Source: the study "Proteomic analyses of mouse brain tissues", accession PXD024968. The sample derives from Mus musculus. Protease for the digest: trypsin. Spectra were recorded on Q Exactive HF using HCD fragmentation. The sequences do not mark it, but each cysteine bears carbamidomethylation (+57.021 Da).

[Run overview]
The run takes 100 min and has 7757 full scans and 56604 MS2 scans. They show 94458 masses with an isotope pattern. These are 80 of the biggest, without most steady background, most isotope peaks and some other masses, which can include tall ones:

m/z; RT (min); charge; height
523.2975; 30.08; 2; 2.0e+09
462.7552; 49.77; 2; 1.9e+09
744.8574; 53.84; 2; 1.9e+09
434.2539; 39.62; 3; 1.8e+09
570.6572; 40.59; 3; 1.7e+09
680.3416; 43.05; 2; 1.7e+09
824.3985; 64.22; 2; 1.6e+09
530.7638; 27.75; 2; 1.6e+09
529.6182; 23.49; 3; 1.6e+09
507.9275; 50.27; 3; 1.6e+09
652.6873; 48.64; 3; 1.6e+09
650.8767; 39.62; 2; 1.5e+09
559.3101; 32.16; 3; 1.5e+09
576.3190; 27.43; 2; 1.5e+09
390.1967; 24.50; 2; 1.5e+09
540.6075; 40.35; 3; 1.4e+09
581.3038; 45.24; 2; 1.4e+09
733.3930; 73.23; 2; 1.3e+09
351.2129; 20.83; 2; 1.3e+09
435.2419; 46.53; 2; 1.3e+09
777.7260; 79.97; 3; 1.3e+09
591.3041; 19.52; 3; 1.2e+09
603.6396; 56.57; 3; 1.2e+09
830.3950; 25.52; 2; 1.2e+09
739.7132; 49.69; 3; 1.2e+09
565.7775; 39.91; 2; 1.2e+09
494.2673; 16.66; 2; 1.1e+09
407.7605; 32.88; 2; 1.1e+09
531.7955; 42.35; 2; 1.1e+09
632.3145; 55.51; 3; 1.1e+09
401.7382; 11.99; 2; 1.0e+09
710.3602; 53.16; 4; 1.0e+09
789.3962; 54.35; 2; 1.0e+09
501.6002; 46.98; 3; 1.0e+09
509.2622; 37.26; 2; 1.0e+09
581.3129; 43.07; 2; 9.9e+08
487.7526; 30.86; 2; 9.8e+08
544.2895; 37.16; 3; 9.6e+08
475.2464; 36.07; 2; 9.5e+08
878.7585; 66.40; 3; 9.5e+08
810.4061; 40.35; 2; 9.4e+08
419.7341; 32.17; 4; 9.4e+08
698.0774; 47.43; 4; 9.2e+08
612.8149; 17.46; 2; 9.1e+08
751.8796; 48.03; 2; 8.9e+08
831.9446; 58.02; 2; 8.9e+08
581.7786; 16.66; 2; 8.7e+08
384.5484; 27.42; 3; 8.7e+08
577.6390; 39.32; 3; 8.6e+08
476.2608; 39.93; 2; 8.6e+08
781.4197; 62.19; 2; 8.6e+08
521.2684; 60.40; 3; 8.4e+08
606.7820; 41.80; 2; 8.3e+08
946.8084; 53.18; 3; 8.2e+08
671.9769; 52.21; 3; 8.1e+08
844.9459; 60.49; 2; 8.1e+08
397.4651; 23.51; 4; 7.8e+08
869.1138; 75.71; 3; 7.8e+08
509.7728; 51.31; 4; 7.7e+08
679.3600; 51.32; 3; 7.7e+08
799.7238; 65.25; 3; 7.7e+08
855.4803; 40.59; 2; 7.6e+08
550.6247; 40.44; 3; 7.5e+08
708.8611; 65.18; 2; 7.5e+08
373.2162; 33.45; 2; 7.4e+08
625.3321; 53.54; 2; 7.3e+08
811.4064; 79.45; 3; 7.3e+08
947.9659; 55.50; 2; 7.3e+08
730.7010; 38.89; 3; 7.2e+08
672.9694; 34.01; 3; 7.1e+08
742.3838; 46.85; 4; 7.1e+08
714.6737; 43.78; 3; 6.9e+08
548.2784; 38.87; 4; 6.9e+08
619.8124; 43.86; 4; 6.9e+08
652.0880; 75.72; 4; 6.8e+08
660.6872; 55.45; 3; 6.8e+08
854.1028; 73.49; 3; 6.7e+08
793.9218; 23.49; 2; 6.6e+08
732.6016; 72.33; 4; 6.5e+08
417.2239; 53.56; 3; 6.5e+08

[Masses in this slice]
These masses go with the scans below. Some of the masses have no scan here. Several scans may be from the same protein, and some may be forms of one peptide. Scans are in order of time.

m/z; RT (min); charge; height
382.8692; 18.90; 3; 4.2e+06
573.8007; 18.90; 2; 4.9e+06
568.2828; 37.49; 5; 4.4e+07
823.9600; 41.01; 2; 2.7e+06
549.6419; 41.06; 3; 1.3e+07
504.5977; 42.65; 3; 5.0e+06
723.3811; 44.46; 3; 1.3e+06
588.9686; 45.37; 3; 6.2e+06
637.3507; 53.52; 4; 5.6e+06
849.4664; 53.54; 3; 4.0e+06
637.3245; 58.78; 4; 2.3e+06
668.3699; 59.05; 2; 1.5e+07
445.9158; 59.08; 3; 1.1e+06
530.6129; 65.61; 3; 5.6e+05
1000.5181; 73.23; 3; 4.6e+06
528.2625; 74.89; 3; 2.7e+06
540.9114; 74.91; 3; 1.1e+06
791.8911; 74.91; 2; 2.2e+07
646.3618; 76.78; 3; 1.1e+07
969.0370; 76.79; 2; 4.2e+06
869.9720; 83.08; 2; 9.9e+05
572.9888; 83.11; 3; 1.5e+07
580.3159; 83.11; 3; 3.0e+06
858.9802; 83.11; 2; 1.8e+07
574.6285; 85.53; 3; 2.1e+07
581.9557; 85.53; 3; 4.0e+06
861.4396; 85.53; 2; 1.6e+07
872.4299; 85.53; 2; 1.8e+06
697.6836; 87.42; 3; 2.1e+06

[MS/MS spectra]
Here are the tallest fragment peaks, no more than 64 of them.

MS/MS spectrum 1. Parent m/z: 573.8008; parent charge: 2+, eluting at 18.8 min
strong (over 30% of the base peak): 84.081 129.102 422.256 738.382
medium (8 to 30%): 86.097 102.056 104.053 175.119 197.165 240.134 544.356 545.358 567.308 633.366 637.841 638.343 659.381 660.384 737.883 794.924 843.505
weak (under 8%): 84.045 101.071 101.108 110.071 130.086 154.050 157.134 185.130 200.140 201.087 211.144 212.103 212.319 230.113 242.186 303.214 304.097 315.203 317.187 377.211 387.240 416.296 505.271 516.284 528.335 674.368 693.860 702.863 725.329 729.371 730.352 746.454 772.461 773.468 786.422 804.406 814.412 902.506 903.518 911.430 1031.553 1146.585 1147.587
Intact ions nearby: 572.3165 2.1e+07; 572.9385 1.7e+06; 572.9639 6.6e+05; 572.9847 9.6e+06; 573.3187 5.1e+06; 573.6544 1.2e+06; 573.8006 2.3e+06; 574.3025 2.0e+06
Peaks accounted for: {"84.081": "imm K-17", "422.256": "y7^2+", "843.505": "y7", "104.053": "imm M", "86.097": "imm L/I", "175.119": "y1", "633.366": "y5", "516.284": "y9^2+", "84.045": "imm Q-17", "1147.587": "prec isotope", "1146.585": "prec", "505.271": "y4", "746.454": "y6", "101.071": "imm Q", "317.187": "y5^2+", "101.108": "imm K", "304.097": "b3", "1031.553": "y9", "377.211": "y3"}
Peptide: DGMPLKQTTR
Assignment confidence: 0.99

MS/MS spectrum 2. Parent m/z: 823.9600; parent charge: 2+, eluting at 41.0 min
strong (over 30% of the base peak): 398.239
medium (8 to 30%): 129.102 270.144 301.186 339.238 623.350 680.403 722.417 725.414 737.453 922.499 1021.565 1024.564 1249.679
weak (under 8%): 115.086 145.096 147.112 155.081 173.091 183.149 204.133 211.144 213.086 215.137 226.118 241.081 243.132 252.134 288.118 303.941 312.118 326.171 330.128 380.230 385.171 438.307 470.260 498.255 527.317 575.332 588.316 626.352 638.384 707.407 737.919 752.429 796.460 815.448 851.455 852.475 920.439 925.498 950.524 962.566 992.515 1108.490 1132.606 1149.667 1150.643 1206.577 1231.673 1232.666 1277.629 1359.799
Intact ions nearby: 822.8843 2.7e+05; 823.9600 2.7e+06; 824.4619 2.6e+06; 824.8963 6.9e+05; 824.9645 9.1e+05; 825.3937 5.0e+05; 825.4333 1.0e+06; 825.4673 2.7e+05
Peaks accounted for: {"398.239": "y4", "623.350": "y6", "922.499": "y9", "1249.679": "b12", "1024.564": "b10", "1021.565": "y10", "680.403": "y13^2+", "301.186": "y3", "129.102": "y1-18", "725.414": "b7", "339.238": "internal-PIK", "722.417": "y7", "1149.667": "y11", "380.230": "y4-18", "226.118": "internal-PQ", "498.255": "b5", "925.498": "b9", "851.455": "y8", "288.118": "b3", "385.171": "b4", "183.149": "internal-PI-28", "211.144": "internal-PI", "575.332": "y11^2+", "438.307": "internal-PIKV", "796.460": "b8", "815.448": "prec-17^2+", "707.407": "b7-18", "638.384": "internal-PIKVAE", "326.171": "internal-DPI", "173.091": "b2", "470.260": "a5", "147.112": "y1", "626.352": "b6", "1359.799": "y13", "737.919": "y14^2+", "213.086": "internal-DP", "145.096": "a2", "1232.666": "b12-17", "252.134": "internal-PPG", "204.133": "y2", "155.081": "b2-18", "1231.673": "b12-18"}
Peptide: TADPIKVAEVPQPPGK
Assignment confidence: 0.99

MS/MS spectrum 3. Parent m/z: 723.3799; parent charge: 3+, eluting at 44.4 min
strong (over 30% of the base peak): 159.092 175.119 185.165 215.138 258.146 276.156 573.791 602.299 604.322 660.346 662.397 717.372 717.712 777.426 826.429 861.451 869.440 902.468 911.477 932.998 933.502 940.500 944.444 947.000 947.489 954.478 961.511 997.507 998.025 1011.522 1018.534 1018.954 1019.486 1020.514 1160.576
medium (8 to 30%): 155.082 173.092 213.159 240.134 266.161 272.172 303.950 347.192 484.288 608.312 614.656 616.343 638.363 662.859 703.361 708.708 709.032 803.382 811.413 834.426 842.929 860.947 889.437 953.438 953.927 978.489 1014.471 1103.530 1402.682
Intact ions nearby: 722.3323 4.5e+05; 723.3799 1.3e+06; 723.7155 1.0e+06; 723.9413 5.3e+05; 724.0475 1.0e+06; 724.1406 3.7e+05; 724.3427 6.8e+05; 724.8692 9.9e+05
Peaks accounted for: no ion series assigned
Peptide: no peptide assigned

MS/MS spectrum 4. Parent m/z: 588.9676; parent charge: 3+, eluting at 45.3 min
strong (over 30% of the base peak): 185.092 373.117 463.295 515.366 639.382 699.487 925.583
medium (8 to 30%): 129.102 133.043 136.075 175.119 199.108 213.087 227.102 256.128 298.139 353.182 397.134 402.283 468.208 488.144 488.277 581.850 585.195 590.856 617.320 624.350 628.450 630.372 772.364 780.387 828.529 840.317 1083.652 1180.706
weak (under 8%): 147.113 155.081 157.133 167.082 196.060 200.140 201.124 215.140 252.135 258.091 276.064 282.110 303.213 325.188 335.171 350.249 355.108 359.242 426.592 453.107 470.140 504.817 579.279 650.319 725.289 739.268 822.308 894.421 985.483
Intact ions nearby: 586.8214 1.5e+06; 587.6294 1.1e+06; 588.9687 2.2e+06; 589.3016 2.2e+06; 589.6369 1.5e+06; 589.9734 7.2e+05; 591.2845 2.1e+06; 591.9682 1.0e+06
Peaks accounted for: {"639.382": "y12^2+", "925.583": "y8", "699.487": "y6", "463.295": "y8^2+", "515.366": "y4", "185.092": "a2", "373.117": "b3", "175.119": "y1", "488.144": "b4", "840.317": "b8", "628.450": "y5", "227.102": "internal-PE", "828.529": "y7", "213.087": "b2", "1180.706": "y11", "590.856": "y11^2+", "402.283": "y3", "630.372": "y12-18^2+", "199.108": "internal-TP", "133.043": "imm C(cam)", "353.182": "internal-PPGT", "298.139": "internal-PEA", "581.850": "y11-18^2+", "585.195": "b5", "1083.652": "y10", "256.128": "internal-PGT", "276.064": "internal-CD", "739.268": "b7", "155.081": "internal-PG", "504.817": "y9-18^2+", "822.308": "b8-18", "355.108": "b3-18", "303.213": "y2", "579.279": "internal-PPGTPE", "252.135": "internal-PPG", "350.249": "y6^2+", "258.091": "internal-PC"}
Peptide: DPCDPPGTPEAIIVKR
Assignment confidence: 0.98

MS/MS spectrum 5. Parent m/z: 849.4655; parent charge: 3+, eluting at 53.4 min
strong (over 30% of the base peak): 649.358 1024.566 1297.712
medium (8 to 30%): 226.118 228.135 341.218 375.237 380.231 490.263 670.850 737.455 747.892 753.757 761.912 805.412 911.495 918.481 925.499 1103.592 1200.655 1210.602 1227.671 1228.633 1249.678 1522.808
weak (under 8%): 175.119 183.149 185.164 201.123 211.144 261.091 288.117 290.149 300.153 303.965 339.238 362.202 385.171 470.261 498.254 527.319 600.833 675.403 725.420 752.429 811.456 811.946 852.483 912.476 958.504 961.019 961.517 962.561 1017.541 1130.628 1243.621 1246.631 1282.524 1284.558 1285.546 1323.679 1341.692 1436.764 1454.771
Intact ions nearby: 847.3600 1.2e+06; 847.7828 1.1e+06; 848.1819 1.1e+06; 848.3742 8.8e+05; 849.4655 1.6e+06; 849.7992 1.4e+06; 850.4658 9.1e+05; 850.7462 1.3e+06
Against scan 2, the neutral mass is about 899.47 Da heavier. The peaks in common include scan 2's b3, b4, b5, b7, b9, b10 and b12. Shifted by that mass: that scan's y2 to 1103.592 (y10 here), y3 to 1200.655 (y11 here), y4 to 1297.712 (y12 here), y6 to 1522.808 (y14 here).
Peaks accounted for: {"649.358": "y12^2+", "1297.712": "y12", "1024.566": "b10", "1200.655": "y11", "1249.678": "b12", "918.481": "y8", "226.118": "internal-PQ", "761.912": "y14^2+", "805.412": "y7", "925.499": "b9", "1522.808": "y14", "911.495": "y17^2+", "490.263": "y4", "375.237": "y3", "753.757": "y21^3+", "1103.592": "y10", "380.231": "internal-PPGK", "725.420": "b7", "961.517": "y18^2+ isotope", "339.238": "internal-PIK", "385.171": "b4", "962.561": "b19-18^2+", "183.149": "internal-PI-28", "498.254": "b5", "288.117": "b3", "961.019": "y18^2+", "211.144": "internal-PI", "175.119": "y1", "470.261": "a5", "600.833": "y11^2+", "201.123": "internal-TV", "811.456": "y15^2+", "300.153": "internal-VAE"}
Peptide: TADPIKVAEVPQPPGKITVDDVTR
Assignment confidence: 0.99

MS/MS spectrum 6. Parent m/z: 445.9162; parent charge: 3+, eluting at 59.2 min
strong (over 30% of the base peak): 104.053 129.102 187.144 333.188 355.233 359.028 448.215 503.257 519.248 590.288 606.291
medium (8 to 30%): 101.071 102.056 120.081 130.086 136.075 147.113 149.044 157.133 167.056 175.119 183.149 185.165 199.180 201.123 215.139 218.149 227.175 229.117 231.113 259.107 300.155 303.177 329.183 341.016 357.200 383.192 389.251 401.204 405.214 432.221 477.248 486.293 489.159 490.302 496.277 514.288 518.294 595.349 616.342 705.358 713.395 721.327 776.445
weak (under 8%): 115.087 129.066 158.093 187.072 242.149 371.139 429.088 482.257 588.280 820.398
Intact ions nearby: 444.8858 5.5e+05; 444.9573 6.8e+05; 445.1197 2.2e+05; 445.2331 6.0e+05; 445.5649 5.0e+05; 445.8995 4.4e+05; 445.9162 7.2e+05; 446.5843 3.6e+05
Peaks accounted for: {"129.102": "y1-18", "355.233": "b3", "104.053": "imm M", "606.291": "y5", "705.358": "y6", "101.071": "imm Q", "477.248": "y4", "518.294": "b4", "102.056": "imm E", "199.180": "a2", "201.123": "y2-17", "136.075": "imm Y", "147.113": "y1", "405.214": "internal-IQY", "227.175": "b2", "218.149": "y2", "490.302": "a4", "329.183": "y3-17", "130.086": "y1-17", "588.280": "y5-18"}
Peptide: IIQYIVEMQAK
Assignment confidence: 0.99
Probably mixed in: TIEGIVMAADSAR, charge 3, m/z 445.23; its peaks: y1 175.119, b2 215.139, y3 333.188, b4 401.204, y4 448.215, b5 514.288, y5 519.248, y6 590.288, y7 721.327, y8 820.398

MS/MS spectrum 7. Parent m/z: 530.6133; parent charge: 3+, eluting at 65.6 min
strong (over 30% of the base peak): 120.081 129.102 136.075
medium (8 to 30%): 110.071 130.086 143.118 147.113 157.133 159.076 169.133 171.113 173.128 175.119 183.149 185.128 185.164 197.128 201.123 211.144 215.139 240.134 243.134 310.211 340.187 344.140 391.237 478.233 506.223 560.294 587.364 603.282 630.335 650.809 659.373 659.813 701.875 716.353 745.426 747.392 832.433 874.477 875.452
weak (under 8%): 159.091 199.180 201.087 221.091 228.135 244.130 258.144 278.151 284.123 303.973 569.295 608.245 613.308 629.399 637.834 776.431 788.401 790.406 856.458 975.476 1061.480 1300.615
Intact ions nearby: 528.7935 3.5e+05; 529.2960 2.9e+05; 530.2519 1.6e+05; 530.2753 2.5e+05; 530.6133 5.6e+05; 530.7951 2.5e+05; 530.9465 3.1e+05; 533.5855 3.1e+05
Peaks accounted for: {"129.102": "y1-18", "136.075": "imm Y", "587.364": "y5", "745.426": "y7", "130.086": "y1-17", "147.113": "y1", "874.477": "y8", "506.223": "b5", "716.353": "b7", "391.237": "y3", "603.282": "b6", "340.187": "internal-EPL", "310.211": "internal-PVL", "221.091": "b2", "284.123": "internal-GEP", "278.151": "y2", "856.458": "y8-18"}
Peptide: YGVGEPLESAPVLMK
Assignment confidence: 0.99

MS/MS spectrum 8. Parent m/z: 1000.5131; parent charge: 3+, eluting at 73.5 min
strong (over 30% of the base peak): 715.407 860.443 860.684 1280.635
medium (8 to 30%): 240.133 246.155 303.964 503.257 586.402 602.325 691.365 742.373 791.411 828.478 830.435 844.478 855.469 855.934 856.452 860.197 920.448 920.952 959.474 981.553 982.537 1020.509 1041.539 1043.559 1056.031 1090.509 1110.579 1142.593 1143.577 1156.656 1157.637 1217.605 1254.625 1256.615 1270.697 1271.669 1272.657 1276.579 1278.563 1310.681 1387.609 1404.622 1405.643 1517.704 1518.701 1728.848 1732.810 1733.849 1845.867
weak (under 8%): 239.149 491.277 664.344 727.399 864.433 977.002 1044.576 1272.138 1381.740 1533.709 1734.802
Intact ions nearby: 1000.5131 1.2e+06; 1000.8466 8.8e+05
Peaks accounted for: {"1728.848": "y16", "1142.593": "b9", "855.469": "b7", "1270.697": "b10", "855.934": "y16-18^2+", "920.952": "y17-17^2+ isotope", "1041.539": "b8", "691.365": "y6-17", "920.448": "y17-17^2+", "1254.625": "y12", "727.399": "b6", "864.433": "b14-17^2+"}
Peptide: RNEITLQWTKPVYDGGSMITGYIVEK at M+1
Assignment confidence: 0.45

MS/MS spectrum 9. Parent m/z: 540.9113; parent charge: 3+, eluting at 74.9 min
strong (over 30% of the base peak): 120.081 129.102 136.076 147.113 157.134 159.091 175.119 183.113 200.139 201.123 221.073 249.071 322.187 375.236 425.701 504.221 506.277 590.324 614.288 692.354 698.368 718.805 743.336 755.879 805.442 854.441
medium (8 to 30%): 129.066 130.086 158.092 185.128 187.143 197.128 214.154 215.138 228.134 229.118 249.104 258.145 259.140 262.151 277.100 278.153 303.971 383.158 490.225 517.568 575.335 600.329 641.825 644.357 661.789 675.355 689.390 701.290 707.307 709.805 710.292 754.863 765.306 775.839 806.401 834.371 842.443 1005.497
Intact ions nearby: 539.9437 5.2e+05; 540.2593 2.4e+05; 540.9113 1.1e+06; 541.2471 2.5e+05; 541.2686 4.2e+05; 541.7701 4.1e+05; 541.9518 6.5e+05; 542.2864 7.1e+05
Peaks accounted for: {"175.119": "y1", "157.134": "a2", "120.081": "imm F", "322.187": "y2", "136.076": "imm Y", "718.805": "y11^2+", "614.288": "y4", "743.336": "y5", "710.292": "y11-17^2+", "709.805": "y11-18^2+", "765.306": "b7", "185.128": "b2", "158.092": "y1-17", "661.789": "y10^2+"}
Peptide: ALNLEEGIEYEFR, carrying a calcium ion in place of two protons (+37.947 Da) at an undetermined site
Assignment confidence: 0.90

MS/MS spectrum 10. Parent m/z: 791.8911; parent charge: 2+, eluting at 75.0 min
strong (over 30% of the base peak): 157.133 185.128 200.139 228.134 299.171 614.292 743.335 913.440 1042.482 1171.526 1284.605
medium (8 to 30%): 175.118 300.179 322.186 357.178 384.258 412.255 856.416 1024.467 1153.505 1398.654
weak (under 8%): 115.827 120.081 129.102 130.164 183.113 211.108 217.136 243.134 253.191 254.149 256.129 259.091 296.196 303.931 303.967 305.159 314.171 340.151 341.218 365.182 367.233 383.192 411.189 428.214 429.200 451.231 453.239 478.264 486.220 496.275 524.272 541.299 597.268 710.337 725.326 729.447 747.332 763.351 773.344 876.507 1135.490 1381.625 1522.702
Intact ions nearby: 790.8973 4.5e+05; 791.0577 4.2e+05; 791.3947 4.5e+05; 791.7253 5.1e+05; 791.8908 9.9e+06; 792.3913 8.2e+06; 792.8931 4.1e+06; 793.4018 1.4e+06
Relative to scan 9, this peptide measures about 37.94 Da lighter. The peaks in common include that scan's b2, y1, y2, y4 and y5.
Peaks accounted for: {"1171.526": "y9", "1042.482": "y8", "913.440": "y7", "299.171": "b3", "743.335": "y5", "157.133": "a2", "228.134": "internal-LN", "185.128": "b2", "1284.605": "y10", "614.292": "y4", "200.139": "internal-LN-28", "322.186": "y2", "1398.654": "y11", "856.416": "y6", "1153.505": "y9-18", "175.118": "y1", "357.178": "internal-NLE", "1024.467": "y8-18", "412.255": "b4", "384.258": "a4", "451.231": "y3", "1381.625": "y11-17", "725.326": "y5-18", "305.159": "y2-17", "524.272": "b5-17", "243.134": "internal-LE", "120.081": "imm F", "341.218": "internal-LNL", "486.220": "internal-NLEE", "710.337": "b7-17", "541.299": "b5", "597.268": "y4-17", "429.200": "internal-LEEG", "259.091": "internal-EE"}
Peptide: ALNLEEGIEYEFR
Assignment confidence: 0.99

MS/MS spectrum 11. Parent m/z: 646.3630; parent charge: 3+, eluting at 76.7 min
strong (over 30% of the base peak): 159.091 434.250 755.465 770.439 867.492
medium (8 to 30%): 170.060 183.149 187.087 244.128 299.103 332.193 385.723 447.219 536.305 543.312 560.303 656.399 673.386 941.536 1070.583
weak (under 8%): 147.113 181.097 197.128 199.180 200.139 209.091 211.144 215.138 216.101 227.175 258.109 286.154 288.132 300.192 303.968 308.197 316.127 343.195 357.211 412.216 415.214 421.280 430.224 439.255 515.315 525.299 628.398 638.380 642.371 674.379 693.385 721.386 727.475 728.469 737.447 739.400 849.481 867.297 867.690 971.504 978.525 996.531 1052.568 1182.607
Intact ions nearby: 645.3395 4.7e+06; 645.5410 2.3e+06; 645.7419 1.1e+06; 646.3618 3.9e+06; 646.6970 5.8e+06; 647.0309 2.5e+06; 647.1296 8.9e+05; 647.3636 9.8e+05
Peaks accounted for: {"867.492": "y9", "434.250": "y9^2+", "770.439": "y8", "159.091": "imm W", "755.465": "b7", "656.399": "b6", "385.723": "y8^2+", "560.303": "y6", "332.193": "y4", "941.536": "b8", "1070.583": "b9", "543.312": "b5", "183.149": "internal-PI-28", "447.219": "y5", "536.305": "internal-PPIID", "673.386": "y7", "244.128": "b2", "996.531": "y10", "316.127": "internal-WE", "211.144": "internal-PI", "415.214": "internal-DSVL", "978.525": "y10-18", "849.481": "y9-18", "147.113": "y1", "1182.607": "y11", "421.280": "internal-PPII", "286.154": "internal-VW", "308.197": "internal-PPI", "628.398": "a6", "300.192": "internal-SVL", "638.380": "b6-18", "737.447": "b7-18", "525.299": "b5-18", "439.255": "internal-PIID", "515.315": "a5", "288.132": "internal-WE-28", "1052.568": "b9-18", "199.180": "internal-LL-28", "430.224": "b4", "200.139": "y2-18", "227.175": "internal-LL", "412.216": "b4-18"}
Peptide: KDSVLLVWEPPIIDGGAK
Assignment confidence: 0.99

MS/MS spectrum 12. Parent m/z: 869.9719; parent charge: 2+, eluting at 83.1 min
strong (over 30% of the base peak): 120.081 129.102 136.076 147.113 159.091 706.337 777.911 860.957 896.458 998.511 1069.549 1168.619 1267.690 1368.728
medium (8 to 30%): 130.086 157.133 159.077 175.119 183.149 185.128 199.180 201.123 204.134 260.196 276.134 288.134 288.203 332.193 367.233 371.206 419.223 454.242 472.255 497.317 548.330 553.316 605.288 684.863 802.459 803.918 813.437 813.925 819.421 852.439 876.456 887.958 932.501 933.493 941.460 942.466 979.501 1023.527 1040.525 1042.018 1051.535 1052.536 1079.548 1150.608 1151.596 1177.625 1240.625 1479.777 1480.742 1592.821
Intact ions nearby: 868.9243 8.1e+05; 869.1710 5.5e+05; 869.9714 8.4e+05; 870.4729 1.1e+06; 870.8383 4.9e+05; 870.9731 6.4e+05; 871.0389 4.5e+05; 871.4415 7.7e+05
Peaks accounted for: {"159.091": "imm W", "1168.619": "y11", "1069.549": "y10", "129.102": "y1-18", "1267.690": "y12", "1368.728": "y13", "777.911": "y14^2+", "147.113": "y1", "998.511": "y9", "860.957": "prec-18^2+", "454.242": "b4-18", "813.437": "y15^2+", "472.255": "b4", "553.316": "b5-18", "130.086": "y1-17", "371.206": "b3", "201.123": "internal-TV", "1592.821": "b15", "1177.625": "b11", "260.196": "y2", "1150.608": "y11-18", "1151.596": "y11-17", "185.128": "b2", "979.501": "b9", "684.863": "y13^2+", "288.134": "internal-WT", "157.133": "a2", "1052.536": "y10-17", "1051.535": "y10-18", "159.077": "internal-AS"}
Peptide: LAWTVVASEVVTNSLK with a sodium ion in place of a proton (+21.982 Da); the site is not settled
Assignment confidence: 0.90

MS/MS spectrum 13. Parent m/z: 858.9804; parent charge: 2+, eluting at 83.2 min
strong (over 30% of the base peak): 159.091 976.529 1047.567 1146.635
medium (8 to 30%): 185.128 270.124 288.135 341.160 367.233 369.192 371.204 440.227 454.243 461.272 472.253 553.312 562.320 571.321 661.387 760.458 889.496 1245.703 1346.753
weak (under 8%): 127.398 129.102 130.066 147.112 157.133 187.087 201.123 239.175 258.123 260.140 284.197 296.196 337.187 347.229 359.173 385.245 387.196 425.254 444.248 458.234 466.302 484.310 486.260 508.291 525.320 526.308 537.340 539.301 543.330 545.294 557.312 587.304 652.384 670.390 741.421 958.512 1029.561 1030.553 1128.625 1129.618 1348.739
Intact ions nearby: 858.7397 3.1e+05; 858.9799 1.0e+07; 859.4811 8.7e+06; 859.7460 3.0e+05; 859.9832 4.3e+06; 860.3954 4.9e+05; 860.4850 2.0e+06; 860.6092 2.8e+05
Relative to scan 12, this peptide measures about 21.98 Da lighter. The peaks in common include scan 12's b2, b3, b4 and y1. Moved by the same mass: that scan's y9 to 976.529, y10 to 1047.567, y11 to 1146.635, y12 to 1245.703, y13 to 1346.753.
Peaks accounted for: {"1146.635": "y11", "1047.567": "y10", "159.091": "imm W", "976.529": "y9", "1245.703": "y12", "562.320": "y5", "454.243": "b4-18", "1346.753": "y13", "553.312": "b5-18", "661.387": "y6", "270.124": "internal-WT-18", "472.253": "b4", "760.458": "y7", "889.496": "y8", "461.272": "y4", "371.204": "b3", "185.128": "b2", "288.135": "internal-WT", "341.160": "internal-AWT-18", "571.321": "b5", "347.229": "y3", "1129.618": "y11-17", "258.123": "internal-AW", "157.133": "a2", "1128.625": "y11-18", "129.102": "y1-18", "201.123": "internal-TV", "543.330": "a5", "652.384": "b6-18", "147.112": "y1", "260.140": "internal-WT-28", "359.173": "internal-AWT", "670.390": "b6", "1029.561": "y10-18", "958.512": "y9-18", "444.248": "y4-17", "545.294": "y5-17"}
Peptide: LAWTVVASEVVTNSLK
Assignment confidence: 0.99

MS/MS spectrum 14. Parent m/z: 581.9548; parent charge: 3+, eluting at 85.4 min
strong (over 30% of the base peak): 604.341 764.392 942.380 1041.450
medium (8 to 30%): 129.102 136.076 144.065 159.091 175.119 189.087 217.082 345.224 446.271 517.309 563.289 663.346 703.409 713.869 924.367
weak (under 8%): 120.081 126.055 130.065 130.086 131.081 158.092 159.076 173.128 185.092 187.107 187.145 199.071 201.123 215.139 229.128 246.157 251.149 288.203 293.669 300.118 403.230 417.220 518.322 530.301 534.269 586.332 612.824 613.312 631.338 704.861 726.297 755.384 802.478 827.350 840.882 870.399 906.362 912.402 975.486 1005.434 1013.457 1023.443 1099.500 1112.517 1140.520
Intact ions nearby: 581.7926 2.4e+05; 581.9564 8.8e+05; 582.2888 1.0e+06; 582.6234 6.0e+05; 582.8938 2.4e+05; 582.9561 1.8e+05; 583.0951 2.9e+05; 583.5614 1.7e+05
Peaks accounted for: {"604.341": "y6", "942.380": "b8", "764.392": "y14^2+", "1041.450": "b9", "446.271": "y4", "703.409": "y7", "517.309": "y5", "713.869": "y13^2+", "189.087": "a2", "175.119": "y1", "663.346": "y12^2+", "345.224": "y3", "563.289": "y10^2+", "159.091": "imm W", "217.082": "b2", "924.367": "b8-18", "199.071": "b2-18", "586.332": "y6-18", "246.157": "y2", "802.478": "y8", "612.824": "y11^2+", "300.118": "b3-18", "1140.520": "b10", "293.669": "y6-18^2+", "229.128": "y2-17", "1112.517": "a10", "187.107": "internal-VS", "173.128": "internal-TV-28", "1013.457": "a9", "158.092": "y1-17", "201.123": "internal-TV", "704.861": "y13-18^2+", "131.081": "internal-SA-28", "159.076": "internal-SA", "1023.443": "b9-18", "755.384": "y14-18^2+"}
Peptide: DTTTTVWDVVSATVAR with a sodium ion in place of a proton (+21.982 Da) (unlocalised)
Assignment confidence: 0.90

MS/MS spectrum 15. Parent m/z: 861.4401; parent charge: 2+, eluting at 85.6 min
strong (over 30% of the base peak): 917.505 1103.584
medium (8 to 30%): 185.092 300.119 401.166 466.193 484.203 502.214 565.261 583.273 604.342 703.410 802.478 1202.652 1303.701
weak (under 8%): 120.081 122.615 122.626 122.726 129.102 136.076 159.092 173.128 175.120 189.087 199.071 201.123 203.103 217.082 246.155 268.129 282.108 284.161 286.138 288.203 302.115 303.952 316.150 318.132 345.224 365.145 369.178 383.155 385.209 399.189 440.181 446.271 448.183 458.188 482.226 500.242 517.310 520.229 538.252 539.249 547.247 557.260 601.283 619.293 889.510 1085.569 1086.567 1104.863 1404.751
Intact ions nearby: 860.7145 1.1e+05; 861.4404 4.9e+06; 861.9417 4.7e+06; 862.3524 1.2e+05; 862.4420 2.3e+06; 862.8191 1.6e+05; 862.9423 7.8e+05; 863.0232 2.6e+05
Against scan 14, the neutral mass is about 21.98 Da lighter. Shared peaks include that scan's y1, y2, y3, y4, y5, y6, y7 and y8.
Peaks accounted for: {"1103.584": "y10", "917.505": "y9", "1202.652": "y11", "802.478": "y8", "703.410": "y7", "1303.701": "y12", "604.342": "y6", "502.214": "b5-18", "300.119": "b3-18", "401.166": "b4-18", "185.092": "internal-TT-18", "601.283": "b6-18", "517.310": "y5", "1404.751": "y13", "175.120": "y1", "446.271": "y4", "217.082": "b2", "345.224": "y3", "246.155": "y2", "318.132": "b3", "199.071": "b2-18", "1086.567": "y10-17", "201.123": "internal-TV", "159.092": "imm W", "189.087": "a2", "520.229": "b5", "1085.569": "y10-18", "619.293": "b6", "173.128": "internal-TV-28", "203.103": "internal-TT", "302.115": "internal-WD"}
Peptide: DTTTTVWDVVSATVAR
Assignment confidence: 0.99

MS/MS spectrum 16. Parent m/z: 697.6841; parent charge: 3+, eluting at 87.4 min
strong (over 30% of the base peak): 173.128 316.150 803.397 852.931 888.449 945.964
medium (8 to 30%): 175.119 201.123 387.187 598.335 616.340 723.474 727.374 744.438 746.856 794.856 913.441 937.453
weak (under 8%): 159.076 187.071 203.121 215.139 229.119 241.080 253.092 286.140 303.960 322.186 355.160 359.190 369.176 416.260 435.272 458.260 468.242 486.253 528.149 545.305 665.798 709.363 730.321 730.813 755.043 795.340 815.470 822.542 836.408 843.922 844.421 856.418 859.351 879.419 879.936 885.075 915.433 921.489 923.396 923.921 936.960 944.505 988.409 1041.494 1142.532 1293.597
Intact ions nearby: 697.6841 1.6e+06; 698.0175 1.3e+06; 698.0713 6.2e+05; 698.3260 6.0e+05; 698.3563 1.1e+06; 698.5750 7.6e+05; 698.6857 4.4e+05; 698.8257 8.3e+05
Peaks accounted for: no ion series assigned
Peptide: unassigned

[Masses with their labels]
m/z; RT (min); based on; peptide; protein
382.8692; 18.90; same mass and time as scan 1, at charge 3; DGMPLKQTTR; Ttn
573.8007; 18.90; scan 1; DGMPLKQTTR; Ttn
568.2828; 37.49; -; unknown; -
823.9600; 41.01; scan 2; TADPIKVAEVPQPPGK; Ttn
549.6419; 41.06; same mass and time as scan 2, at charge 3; TADPIKVAEVPQPPGK; Ttn
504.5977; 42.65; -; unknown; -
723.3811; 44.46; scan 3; unknown; -
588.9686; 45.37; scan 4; DPCDPPGTPEAIIVKR; Ttn
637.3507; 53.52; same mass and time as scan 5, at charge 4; TADPIKVAEVPQPPGKITVDDVTR; Ttn
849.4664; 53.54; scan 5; TADPIKVAEVPQPPGKITVDDVTR; Ttn
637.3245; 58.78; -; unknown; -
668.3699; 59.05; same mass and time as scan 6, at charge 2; IIQYIVEMQAK; Ttn
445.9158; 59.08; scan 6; IIQYIVEMQAK; Ttn
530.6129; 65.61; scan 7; YGVGEPLESAPVLMK; Ttn
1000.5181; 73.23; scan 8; RNEITLQWTKPVYDGGSMITGYIVEK at M+1 (only a guess); Ttn, if the peptide is right
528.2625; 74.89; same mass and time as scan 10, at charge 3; ALNLEEGIEYEFR; Ttn
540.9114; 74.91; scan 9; ALNLEEGIEYEFR with a calcium ion in place of two protons (+37.947 Da); the site is not settled; Ttn
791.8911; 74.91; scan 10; ALNLEEGIEYEFR; Ttn
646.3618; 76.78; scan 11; KDSVLLVWEPPIIDGGAK; Ttn
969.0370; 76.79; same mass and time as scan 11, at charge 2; KDSVLLVWEPPIIDGGAK; Ttn
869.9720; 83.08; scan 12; LAWTVVASEVVTNSLK and a sodium ion in place of a proton (+21.982 Da), position not fixed by the fragments; Ttn
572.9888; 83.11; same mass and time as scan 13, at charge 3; LAWTVVASEVVTNSLK; Ttn
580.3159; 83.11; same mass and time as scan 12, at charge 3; LAWTVVASEVVTNSLK plus a sodium ion in place of a proton (+21.982 Da), site not determined; Ttn
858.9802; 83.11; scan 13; LAWTVVASEVVTNSLK; Ttn
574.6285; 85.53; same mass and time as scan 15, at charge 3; DTTTTVWDVVSATVAR; Ttn
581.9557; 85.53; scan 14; DTTTTVWDVVSATVAR, carrying a sodium ion in place of a proton (+21.982 Da) at an undetermined site; Ttn
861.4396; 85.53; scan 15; DTTTTVWDVVSATVAR; Ttn
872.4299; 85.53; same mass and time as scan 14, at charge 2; DTTTTVWDVVSATVAR, carrying a sodium ion in place of a proton (+21.982 Da) at an undetermined site; Ttn
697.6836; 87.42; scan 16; unknown; -

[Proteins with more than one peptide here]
- Scans 1, 2, 4, 5, 6, 7, 9, 10, 11, 12, 13, 14 and 15: 10 peptides of Titin (Ttn, A2ASS6). These scans cover residues 24910-24933, 24951-24961, 25055-25064, 25153-25168, 25273-25285, 25308-25323, 25553-25568, 25588-25602 and 25918-25935 of its 35213 residues. Scan 8 may belong here too.